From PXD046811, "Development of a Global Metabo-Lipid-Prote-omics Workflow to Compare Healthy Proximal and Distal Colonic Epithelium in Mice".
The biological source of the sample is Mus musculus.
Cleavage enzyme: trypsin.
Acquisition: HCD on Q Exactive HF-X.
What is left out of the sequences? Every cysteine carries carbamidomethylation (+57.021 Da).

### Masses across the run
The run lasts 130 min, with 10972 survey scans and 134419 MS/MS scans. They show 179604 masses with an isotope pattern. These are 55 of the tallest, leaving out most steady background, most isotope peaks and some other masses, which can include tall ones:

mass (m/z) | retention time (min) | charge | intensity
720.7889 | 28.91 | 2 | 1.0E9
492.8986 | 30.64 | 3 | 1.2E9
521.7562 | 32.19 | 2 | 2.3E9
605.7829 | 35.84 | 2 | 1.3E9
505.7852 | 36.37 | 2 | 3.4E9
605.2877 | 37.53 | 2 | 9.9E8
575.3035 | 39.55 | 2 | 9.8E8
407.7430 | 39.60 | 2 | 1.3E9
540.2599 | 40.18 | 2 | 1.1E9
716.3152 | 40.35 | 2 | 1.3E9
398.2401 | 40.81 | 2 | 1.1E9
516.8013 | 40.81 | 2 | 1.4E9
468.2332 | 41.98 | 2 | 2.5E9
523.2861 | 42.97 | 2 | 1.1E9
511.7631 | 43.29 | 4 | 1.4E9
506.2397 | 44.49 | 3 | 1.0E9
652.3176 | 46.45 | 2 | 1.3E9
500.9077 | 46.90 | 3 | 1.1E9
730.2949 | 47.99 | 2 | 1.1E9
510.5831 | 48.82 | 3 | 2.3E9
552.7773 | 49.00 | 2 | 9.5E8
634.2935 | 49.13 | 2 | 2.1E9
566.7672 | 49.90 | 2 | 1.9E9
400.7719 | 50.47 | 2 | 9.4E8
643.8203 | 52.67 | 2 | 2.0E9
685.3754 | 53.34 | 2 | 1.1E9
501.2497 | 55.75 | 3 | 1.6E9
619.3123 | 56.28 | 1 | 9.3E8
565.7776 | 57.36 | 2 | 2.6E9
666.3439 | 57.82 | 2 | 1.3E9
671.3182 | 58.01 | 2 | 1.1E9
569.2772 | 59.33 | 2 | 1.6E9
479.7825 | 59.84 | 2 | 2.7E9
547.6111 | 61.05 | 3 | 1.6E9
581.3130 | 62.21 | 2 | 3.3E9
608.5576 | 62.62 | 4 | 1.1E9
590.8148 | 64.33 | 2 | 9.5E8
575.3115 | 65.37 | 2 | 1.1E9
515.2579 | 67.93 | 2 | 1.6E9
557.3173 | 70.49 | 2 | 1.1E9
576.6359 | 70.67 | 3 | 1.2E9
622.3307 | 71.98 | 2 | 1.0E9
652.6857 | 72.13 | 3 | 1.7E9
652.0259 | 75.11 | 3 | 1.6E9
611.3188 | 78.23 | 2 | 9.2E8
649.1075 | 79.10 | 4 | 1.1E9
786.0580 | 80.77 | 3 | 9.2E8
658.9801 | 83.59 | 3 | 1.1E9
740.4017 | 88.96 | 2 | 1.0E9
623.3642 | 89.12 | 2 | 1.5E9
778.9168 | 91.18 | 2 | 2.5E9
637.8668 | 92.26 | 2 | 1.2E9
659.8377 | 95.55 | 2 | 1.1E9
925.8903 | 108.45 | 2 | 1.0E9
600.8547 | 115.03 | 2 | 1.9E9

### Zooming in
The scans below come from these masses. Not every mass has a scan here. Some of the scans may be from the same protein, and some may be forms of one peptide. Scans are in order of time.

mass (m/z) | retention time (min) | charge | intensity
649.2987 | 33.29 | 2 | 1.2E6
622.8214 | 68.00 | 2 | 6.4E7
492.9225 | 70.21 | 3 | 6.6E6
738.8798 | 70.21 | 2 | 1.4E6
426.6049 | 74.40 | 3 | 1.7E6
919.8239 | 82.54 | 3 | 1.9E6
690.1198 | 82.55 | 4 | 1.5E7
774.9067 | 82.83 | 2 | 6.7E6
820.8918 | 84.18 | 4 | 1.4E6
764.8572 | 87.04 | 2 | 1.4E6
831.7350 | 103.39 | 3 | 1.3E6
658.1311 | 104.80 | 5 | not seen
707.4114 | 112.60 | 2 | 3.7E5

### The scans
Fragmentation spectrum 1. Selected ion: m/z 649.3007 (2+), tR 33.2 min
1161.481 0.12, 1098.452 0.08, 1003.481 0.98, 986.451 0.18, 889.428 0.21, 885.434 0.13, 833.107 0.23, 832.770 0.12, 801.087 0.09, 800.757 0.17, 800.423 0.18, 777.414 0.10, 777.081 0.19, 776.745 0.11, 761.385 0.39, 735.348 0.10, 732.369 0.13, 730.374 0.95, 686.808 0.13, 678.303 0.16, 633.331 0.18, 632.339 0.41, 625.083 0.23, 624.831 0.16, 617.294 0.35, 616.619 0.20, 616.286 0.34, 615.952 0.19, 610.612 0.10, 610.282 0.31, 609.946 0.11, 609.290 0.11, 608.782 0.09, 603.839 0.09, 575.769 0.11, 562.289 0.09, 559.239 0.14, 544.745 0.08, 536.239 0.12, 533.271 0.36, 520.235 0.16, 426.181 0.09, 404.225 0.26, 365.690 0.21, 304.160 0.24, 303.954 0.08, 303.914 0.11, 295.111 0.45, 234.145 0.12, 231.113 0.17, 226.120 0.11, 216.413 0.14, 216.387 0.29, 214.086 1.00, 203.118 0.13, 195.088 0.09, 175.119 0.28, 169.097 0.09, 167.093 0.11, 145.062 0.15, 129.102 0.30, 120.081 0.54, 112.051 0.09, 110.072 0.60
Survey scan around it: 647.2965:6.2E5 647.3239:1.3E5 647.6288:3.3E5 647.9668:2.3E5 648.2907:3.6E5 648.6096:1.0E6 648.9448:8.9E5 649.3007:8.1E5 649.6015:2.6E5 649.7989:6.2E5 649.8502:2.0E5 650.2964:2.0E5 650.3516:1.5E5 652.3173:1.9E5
Peak assignments:
| m/z | ion |
|---|---|
| 120.08 | immonium F |
| 175.12 | y1 |
| 231.11 | b2-64 |
| 295.11 | b2 |
| 404.23 | y3 |
| 533.27 | y4 |
| 575.77 | y9^2 |
| 617.29 | p-64^2 |
| 632.34 | y5 |
| 761.39 | y6 |
| 889.43 | y7 |
| 986.45 | y8-17 |
| 1003.48 | y8 |
Rank 1: FM[Oxidation]NQEVETQR
Conf.: high, 90%

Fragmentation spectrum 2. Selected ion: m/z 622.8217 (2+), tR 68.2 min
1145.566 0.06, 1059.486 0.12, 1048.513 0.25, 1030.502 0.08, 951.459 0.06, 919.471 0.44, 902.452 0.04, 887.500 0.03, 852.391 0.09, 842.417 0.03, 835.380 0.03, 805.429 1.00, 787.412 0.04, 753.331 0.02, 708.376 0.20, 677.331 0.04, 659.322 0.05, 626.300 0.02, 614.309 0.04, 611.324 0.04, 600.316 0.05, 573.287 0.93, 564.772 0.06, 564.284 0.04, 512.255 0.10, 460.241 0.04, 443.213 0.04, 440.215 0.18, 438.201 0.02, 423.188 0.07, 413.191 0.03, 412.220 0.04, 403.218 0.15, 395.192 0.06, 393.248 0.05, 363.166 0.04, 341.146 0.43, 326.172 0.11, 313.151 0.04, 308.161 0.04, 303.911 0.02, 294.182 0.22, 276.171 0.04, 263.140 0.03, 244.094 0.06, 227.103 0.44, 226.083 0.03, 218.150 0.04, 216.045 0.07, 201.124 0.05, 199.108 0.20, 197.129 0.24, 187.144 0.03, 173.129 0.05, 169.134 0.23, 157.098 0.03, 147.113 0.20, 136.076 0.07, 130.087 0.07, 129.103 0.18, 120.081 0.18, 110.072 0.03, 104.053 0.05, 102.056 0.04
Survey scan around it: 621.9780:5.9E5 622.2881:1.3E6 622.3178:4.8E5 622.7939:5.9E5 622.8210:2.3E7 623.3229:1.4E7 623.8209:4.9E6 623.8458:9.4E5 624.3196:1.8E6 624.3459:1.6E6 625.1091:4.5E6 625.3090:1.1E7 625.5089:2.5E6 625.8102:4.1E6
Peak assignments:
| m/z | ion |
|---|---|
| 102.06 | immonium E |
| 104.05 | immonium M |
| 120.08 | immonium F |
| 129.10 | y1-18 |
| 130.09 | y1-17 |
| 147.11 | y1 |
| 169.13 | a2 |
| 197.13 | b2 |
| 199.11 | int(PE-28) |
| 226.08 | int(EN-18) |
| 227.10 | int(PE) |
| 244.09 | int(EN) |
| 276.17 | y2-18 |
| 294.18 | y2 |
| 308.16 | b3-18 |
| 326.17 | b3 |
| 341.15 | int(PEN) |
| 393.25 | y3 |
| 403.22 | y7^2 |
| 412.22 | a4 |
| 423.19 | b4-17 |
| 438.20 | int(PENP) |
| 440.22 | b4 |
| 460.24 | y8^2 |
| 512.26 | int(PPSMV) |
| 564.28 | y10-18^2 |
| 564.77 | y10-17^2 |
| 573.29 | y10^2 |
| 611.32 | y5 |
| 614.31 | p-17^2 |
| 659.32 | int(PPSMVF) |
| 708.38 | y6 |
| 787.41 | y7-18 |
| 805.43 | y7 |
| 852.39 | b8 |
| 902.45 | y8-17 |
| 919.47 | y8 |
| 951.46 | b9 |
| 1030.50 | y9-18 |
| 1048.51 | y9 |
| 1145.57 | y10 |
Rank 1: VPENPPSMVFK
Conf.: very high, 99%

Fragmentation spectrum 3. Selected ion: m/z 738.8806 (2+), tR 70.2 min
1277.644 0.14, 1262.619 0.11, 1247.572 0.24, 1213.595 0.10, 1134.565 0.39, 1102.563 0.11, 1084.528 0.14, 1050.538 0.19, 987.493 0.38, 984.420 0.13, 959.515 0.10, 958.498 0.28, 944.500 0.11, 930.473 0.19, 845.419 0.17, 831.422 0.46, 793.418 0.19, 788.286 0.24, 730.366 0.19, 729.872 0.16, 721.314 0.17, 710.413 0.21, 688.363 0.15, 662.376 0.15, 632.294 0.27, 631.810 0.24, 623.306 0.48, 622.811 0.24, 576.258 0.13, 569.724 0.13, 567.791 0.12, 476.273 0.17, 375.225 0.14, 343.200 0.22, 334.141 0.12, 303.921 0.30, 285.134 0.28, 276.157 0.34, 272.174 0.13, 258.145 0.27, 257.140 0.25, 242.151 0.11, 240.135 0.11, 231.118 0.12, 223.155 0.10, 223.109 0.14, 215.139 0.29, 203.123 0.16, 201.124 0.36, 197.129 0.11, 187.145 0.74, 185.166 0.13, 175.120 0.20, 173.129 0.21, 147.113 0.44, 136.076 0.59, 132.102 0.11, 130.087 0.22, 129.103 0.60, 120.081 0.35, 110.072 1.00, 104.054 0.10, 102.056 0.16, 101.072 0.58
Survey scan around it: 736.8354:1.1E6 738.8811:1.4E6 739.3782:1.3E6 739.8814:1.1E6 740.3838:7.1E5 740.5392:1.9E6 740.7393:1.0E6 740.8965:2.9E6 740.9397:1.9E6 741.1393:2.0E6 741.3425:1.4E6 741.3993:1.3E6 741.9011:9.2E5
Peak assignments:
| m/z | ion |
|---|---|
| 101.07 | immonium Q |
| 102.06 | immonium E |
| 104.05 | immonium M |
| 110.07 | immonium H |
| 120.08 | immonium F |
| 129.10 | y1-18 |
| 130.09 | y1-17 |
| 147.11 | y1 |
| 173.13 | int(VT-28) |
| 187.15 | a2 |
| 197.13 | b2-18 |
| 201.12 | int(VT) |
| 215.14 | b2 |
| 242.15 | int(LQ) |
| 258.15 | y2-18 |
| 276.16 | y2 |
| 343.20 | b3 |
| 375.23 | y3 |
| 476.27 | y4 |
| 567.79 | y10^2 |
| 622.81 | y11-18^2 |
| 623.31 | y11-17^2 |
| 631.81 | y11^2 |
| 662.38 | y6 |
| 688.36 | y12^2 |
| 729.87 | p-18^2 |
| 730.37 | p-17^2 |
| 793.42 | y7 |
| 930.47 | y8 |
| 987.49 | y9 |
| 1084.53 | b10-18 |
| 1134.57 | y10 |
| 1262.62 | y11 |
Rank 1: TLQFGHMSVTVEK
Conf.: very high, 99%

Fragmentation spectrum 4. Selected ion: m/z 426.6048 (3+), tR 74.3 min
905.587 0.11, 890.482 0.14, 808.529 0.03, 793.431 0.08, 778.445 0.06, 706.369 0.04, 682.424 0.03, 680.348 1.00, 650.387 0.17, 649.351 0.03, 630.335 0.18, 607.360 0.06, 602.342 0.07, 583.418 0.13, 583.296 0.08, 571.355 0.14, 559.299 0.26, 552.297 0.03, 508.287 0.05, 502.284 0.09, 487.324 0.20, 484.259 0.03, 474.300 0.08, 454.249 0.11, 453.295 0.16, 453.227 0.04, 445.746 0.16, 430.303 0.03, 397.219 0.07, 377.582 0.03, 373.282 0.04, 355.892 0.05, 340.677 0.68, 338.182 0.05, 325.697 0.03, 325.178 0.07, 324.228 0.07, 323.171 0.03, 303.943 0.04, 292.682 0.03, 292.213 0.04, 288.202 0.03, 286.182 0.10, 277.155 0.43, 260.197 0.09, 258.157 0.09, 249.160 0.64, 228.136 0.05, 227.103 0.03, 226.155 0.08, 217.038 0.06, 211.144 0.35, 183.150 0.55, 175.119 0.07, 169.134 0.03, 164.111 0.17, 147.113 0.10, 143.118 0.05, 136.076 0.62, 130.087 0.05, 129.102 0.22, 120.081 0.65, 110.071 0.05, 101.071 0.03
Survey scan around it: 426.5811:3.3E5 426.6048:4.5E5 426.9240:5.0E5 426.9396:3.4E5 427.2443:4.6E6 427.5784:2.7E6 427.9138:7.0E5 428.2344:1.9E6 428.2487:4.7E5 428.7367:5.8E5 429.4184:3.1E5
Peak assignments:
| m/z | ion |
|---|---|
| 101.07 | immonium Q |
| 120.08 | immonium F |
| 129.10 | y1-18 |
| 130.09 | y1-17 |
| 147.11 | y1 |
| 260.20 | y2 |
| 292.21 | y5^2 |
| 373.28 | y3 |
| 377.58 | y10^3 |
| 453.30 | y8^2 |
| 583.42 | y5 |
| 808.53 | y7 |
| 905.59 | y8 |
Rank 1: FPKPPQPIILK
Conf.: high, 90%
Likely also present: RTPFGAYGGLLK (3+, m/z 427.24): b2 258.16, y4 430.30, y5 487.32, b5 559.30, b6 630.34, y6 650.39, y8 778.45

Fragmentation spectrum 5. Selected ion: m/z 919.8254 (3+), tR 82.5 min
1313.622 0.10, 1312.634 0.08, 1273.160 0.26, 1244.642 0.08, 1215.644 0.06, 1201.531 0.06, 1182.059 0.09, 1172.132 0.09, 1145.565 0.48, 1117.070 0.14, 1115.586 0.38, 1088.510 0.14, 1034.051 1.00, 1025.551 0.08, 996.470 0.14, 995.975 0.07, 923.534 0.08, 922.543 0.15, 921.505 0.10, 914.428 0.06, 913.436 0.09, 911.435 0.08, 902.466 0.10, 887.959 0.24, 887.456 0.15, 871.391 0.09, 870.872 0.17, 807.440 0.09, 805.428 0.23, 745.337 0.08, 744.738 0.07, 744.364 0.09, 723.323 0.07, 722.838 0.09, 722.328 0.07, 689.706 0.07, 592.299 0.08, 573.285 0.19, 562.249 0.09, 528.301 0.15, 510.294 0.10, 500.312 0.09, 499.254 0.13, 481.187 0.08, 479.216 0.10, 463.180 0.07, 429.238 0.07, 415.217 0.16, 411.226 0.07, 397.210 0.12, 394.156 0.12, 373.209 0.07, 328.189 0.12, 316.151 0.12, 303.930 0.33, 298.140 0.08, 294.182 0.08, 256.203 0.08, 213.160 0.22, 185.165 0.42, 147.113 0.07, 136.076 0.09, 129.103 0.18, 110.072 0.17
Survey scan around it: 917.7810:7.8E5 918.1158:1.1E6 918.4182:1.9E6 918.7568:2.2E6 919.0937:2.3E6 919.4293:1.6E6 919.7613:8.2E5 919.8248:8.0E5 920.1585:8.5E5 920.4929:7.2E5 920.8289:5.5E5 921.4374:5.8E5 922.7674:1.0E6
Relative to scan 2, the neutral mass is about 1512.83 Da heavier. Recurring here: scan 2's y1, y2, y7, y10 and y10^2.
Peak assignments:
| m/z | ion |
|---|---|
| 129.10 | y1-18 |
| 136.08 | immonium Y |
| 147.11 | y1 |
| 185.17 | a2 |
| 213.16 | b2 |
| 294.18 | y2 |
| 298.14 | int(N[Deamidated]SL-18) |
| 316.15 | int(N[Deamidated]SL) |
| 328.19 | b3 |
| 397.21 | b4-18 |
| 415.22 | b4 |
| 479.22 | int(N[Deamidated]SLY) |
| 499.25 | int(PEGSK) |
| 500.31 | a5 |
| 510.29 | b5-18 |
| 528.30 | b5 |
| 573.29 | y10^2 |
| 805.43 | y7 |
| 1025.55 | b19^2 |
| 1034.05 | y19^2 |
| 1115.59 | y20^2 |
| 1145.57 | y10 |
| 1172.13 | y21^2 |
| 1215.64 | y22^2 |
| 1244.64 | y11 |
| 1273.16 | y23^2 |
Rank 1: LVN[Deamidated]SLYPEGSKPVKVPENPPSMVFK
Conf.: high, 90%

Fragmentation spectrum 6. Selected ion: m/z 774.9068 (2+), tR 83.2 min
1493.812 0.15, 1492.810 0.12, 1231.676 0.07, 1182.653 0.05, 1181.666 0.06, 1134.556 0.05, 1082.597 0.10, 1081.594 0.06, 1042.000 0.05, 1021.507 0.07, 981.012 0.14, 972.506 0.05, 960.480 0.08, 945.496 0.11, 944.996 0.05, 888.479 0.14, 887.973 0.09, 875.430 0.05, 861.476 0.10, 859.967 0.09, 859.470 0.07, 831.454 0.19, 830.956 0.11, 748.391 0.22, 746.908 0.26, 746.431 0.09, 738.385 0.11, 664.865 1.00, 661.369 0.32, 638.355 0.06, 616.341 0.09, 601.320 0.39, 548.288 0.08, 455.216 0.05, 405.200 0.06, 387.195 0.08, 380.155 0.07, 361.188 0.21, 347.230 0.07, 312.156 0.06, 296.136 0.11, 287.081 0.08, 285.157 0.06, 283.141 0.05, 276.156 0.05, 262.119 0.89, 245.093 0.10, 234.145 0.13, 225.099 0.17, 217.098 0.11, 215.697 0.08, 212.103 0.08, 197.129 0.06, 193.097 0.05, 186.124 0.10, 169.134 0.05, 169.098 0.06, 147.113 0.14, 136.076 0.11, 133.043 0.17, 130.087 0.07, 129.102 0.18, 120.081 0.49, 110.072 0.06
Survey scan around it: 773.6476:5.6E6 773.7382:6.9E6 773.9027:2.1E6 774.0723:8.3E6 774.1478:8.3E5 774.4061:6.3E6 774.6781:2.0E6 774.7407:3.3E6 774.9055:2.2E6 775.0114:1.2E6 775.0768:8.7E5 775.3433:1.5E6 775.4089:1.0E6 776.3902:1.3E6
Peak assignments: no assignments
Rank 1: no reliable match

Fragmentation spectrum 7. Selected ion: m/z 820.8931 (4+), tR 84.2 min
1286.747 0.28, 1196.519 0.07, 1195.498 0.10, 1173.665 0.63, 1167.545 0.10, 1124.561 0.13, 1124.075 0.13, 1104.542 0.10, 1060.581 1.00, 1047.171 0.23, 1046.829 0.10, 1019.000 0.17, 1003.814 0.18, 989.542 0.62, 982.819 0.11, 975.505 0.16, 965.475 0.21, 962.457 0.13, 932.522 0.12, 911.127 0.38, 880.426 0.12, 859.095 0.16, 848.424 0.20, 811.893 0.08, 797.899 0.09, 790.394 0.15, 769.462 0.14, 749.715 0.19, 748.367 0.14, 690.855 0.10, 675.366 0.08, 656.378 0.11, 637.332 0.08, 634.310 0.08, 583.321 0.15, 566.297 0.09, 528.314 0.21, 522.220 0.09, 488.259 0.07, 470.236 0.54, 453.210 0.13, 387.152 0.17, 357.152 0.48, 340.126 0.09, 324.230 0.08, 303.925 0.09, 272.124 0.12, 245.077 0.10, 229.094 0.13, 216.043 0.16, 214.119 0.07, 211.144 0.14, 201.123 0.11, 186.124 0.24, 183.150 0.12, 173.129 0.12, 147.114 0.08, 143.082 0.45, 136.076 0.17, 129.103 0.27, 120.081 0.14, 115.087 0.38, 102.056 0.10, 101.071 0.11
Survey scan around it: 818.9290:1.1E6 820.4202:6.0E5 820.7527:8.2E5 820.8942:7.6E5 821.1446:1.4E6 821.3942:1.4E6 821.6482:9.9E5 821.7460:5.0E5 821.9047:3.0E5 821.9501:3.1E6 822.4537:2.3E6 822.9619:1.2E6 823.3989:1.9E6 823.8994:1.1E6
Peak assignments:
| m/z | ion |
|---|---|
| 101.07 | immonium Q |
| 102.06 | immonium E |
| 115.09 | a2 |
| 120.08 | immonium F |
| 136.08 | immonium Y |
| 143.08 | b2 |
| 272.12 | b3 |
| 387.15 | b4 |
| 488.26 | y9^2 |
| 634.31 | y11^2 |
| 675.37 | y6 |
| 690.86 | y12^2 |
| 748.37 | y13^2 |
| 790.39 | y7 |
| 797.90 | y14^2 |
| 848.42 | y15^2 |
| 859.10 | y22^3 |
| 911.13 | y24^3 |
| 965.48 | y25^3 |
| 975.51 | y9 |
| 1003.81 | y26^3 |
| 1046.83 | y27^3 |
| 1047.17 | y27^3 M+1 |
| 1104.54 | y10 |
| 1167.55 | y20^2 |
Rank 1: AAEDYGVIKTDM[Oxidation]FQTVDLYEGKDMAAVQR
Conf.: very high, 99%

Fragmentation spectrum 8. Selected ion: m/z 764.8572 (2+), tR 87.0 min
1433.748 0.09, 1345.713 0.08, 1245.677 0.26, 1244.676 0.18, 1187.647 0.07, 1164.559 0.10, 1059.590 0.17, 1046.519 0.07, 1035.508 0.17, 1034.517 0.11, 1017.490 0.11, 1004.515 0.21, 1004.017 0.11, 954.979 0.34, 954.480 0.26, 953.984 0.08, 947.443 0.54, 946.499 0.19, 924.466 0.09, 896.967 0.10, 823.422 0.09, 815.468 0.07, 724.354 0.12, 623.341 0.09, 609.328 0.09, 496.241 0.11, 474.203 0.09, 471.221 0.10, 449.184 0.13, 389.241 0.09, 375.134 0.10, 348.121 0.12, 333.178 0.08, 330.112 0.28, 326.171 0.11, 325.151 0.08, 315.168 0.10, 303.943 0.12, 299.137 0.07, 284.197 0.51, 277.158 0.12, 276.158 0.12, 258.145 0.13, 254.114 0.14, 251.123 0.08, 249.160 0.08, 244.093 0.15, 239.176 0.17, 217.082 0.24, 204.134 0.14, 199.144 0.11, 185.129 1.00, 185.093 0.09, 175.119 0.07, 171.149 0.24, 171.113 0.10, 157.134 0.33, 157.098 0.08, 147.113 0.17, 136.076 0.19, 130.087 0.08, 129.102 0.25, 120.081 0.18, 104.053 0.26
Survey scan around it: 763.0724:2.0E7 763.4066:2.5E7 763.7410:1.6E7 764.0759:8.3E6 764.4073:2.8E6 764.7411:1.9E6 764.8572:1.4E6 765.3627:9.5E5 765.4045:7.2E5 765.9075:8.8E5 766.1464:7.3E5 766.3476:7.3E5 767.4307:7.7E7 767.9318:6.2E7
Peak assignments:
| m/z | ion |
|---|---|
| 104.05 | immonium M |
| 120.08 | immonium F |
| 129.10 | y1-18 |
| 130.09 | y1-17 |
| 136.08 | immonium Y |
| 147.11 | y1 |
| 204.13 | y2 |
| 217.08 | b2 |
| 315.17 | y3-18 |
| 330.11 | b3-18 |
| 333.18 | y3 |
| 348.12 | b3 |
| 496.24 | y4 |
| 609.33 | y5 |
| 724.35 | y6 |
| 823.42 | y7 |
| 1017.49 | y9-17 |
| 1034.52 | y9 |
| 1164.56 | y10-17 |
Rank 1: TDMFQT[Dehydrated]VDLYEGK
Conf.: low, 55%

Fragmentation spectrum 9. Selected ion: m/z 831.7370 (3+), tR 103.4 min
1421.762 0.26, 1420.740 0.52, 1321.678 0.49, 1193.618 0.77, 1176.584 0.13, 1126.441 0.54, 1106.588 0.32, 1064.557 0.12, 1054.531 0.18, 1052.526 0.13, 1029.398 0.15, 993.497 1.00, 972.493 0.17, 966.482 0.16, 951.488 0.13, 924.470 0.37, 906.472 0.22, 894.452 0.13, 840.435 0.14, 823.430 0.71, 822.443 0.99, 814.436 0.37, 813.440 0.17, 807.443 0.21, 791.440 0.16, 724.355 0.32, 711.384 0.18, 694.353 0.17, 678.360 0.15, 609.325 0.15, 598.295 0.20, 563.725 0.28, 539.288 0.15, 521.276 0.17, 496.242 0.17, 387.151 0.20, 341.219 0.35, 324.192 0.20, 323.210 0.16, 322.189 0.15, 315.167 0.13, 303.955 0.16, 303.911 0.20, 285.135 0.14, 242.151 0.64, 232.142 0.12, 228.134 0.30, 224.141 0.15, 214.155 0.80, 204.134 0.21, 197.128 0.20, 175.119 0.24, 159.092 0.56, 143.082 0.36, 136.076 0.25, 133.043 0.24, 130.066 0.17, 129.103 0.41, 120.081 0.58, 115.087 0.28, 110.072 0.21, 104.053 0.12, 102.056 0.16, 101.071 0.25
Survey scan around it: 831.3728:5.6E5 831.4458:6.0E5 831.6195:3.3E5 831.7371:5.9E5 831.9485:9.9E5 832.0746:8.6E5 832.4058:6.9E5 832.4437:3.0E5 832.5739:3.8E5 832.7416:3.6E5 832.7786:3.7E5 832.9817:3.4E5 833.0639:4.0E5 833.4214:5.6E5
Peak assignments:
| m/z | ion |
|---|---|
| 101.07 | immonium Q |
| 102.06 | immonium E |
| 104.05 | immonium M |
| 115.09 | a2 |
| 120.08 | immonium F |
| 129.10 | y1-18 |
| 136.08 | immonium Y |
| 143.08 | b2 |
| 204.13 | y2 |
| 315.17 | y3-18 |
| 387.15 | b4 |
| 496.24 | y4 |
| 609.33 | y5 |
| 724.36 | y6 |
| 823.43 | y7 |
| 894.45 | y15^2 |
| 906.47 | y8-18 |
| 924.47 | y8 |
| 972.49 | y17^2 |
| 1052.53 | y9 |
Rank 1: AAEDYGVIKTDMFQTVDLYEGK
Conf.: very high, 99%

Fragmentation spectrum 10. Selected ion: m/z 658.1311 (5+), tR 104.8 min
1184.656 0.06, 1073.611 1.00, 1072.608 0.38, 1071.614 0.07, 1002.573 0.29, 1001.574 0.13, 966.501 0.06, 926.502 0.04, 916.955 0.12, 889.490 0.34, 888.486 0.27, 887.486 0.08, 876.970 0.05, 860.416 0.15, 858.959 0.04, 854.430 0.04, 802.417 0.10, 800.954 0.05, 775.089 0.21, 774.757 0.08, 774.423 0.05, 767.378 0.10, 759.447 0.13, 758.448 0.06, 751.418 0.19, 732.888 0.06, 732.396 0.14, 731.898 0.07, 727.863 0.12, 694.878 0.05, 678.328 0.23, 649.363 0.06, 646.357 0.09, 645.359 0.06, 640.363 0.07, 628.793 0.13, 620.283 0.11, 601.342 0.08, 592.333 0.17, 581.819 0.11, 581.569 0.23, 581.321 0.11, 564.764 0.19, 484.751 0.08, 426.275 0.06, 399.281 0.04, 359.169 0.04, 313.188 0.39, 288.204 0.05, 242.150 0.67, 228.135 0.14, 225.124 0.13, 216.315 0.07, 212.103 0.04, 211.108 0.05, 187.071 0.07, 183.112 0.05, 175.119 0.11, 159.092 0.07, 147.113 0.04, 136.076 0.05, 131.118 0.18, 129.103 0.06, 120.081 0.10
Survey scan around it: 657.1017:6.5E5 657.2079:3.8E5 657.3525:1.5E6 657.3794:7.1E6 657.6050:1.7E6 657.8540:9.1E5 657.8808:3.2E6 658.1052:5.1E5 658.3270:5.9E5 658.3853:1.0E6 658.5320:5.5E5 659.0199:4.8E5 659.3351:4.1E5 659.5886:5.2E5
Peak assignments:
| m/z | ion |
|---|---|
| 136.08 | immonium Y |
| 159.09 | immonium W |
| 175.12 | y1 |
| 484.75 | y9^2 |
| 564.76 | y10^2 |
| 620.28 | y11-17^2 |
| 628.79 | y11^2 |
| 678.33 | y12^2 |
| 727.86 | y13^2 |
| 767.38 | b12^2 |
| 860.42 | b13^2 |
| 916.96 | b14^2 |
| 966.50 | b15^2 |
Rank 1: KYDEELEERLVEWIVVQCGPDVGRPDR
Conf.: high, 90%
Likely also present: IQAIELEDLLR (2+, m/z 656.88): b2 242.15, y2 288.20, b3 313.19, b4 426.28, y5 645.36, y7 887.49

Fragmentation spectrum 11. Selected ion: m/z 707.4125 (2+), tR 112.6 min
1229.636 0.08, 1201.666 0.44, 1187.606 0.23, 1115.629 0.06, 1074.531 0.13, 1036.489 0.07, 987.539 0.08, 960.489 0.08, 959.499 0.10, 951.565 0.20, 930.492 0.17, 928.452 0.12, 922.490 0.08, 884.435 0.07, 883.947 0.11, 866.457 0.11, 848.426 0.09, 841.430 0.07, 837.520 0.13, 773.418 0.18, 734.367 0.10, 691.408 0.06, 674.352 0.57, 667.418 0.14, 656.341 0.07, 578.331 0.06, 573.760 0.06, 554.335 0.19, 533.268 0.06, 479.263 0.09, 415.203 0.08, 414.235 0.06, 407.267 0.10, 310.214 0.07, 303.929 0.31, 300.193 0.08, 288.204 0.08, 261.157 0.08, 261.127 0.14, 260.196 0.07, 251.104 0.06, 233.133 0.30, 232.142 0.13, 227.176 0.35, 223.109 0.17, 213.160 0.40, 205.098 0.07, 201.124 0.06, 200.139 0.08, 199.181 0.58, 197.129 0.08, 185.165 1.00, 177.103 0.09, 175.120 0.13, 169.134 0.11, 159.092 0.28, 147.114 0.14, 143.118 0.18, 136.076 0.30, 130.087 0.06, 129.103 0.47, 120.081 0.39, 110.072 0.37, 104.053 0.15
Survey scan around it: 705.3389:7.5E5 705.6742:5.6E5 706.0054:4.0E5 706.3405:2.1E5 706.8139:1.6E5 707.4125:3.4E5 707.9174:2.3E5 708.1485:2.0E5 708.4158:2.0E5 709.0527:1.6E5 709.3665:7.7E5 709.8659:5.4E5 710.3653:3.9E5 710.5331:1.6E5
Peak assignments:
| m/z | ion |
|---|---|
| 120.08 | immonium F |
| 129.10 | y1-18 |
| 130.09 | y1-17 |
| 136.08 | immonium Y |
| 147.11 | y1 |
| 185.17 | a2 |
| 213.16 | b2 |
| 260.20 | y2 |
| 300.19 | b3 |
| 407.27 | y3 |
| 554.34 | y4 |
| 667.42 | y5 |
| 837.52 | y7 |
| 951.57 | y8 |
| 1201.67 | y10 |
Rank 1: LVSYNGIIFFLK
Conf.: very high, 99%

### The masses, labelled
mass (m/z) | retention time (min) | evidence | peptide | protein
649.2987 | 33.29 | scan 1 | FM[Oxidation]NQEVETQR | Lama5
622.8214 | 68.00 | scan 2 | VPENPPSMVFK | Tagln
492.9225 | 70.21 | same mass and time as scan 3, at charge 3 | TLQFGHMSVTVEK | Lama5
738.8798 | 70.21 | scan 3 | TLQFGHMSVTVEK | Lama5
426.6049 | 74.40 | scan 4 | FPKPPQPIILK | Lama5
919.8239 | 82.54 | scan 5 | LVN[Deamidated]SLYPEGSKPVKVPENPPSMVFK | Tagln
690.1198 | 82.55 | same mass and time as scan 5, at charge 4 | LVN[Deamidated]SLYPEGSKPVKVPENPPSMVFK | Tagln
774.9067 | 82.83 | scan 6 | unlabelled | -
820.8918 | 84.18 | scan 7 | AAEDYGVIKTDM[Oxidation]FQTVDLYEGKDMAAVQR | Tagln
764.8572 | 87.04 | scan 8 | TDMFQT[Dehydrated]VDLYEGK (uncertain) | Tagln, if the peptide is right
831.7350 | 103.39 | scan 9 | AAEDYGVIKTDMFQTVDLYEGK | Tagln
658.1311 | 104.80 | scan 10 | KYDEELEERLVEWIVVQCGPDVGRPDR | Tagln
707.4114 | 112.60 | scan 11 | LVSYNGIIFFLK | Lama5

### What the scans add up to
- Scans 1, 3, 4 and 11: 4 peptides of Laminin subunit alpha-5 (Lama5, Q61001). These scans cover residues 1230-1240, 2840-2852, 2976-2987 and 3189-3198 of its 3718 residues.
- Scans 2, 5, 7, 9 and 10: 5 peptides of Transgelin (Tagln, P37804). These scans cover residues 21-47, 65-89 and 100-128 of its 201 residues. Scan 8 may belong here too.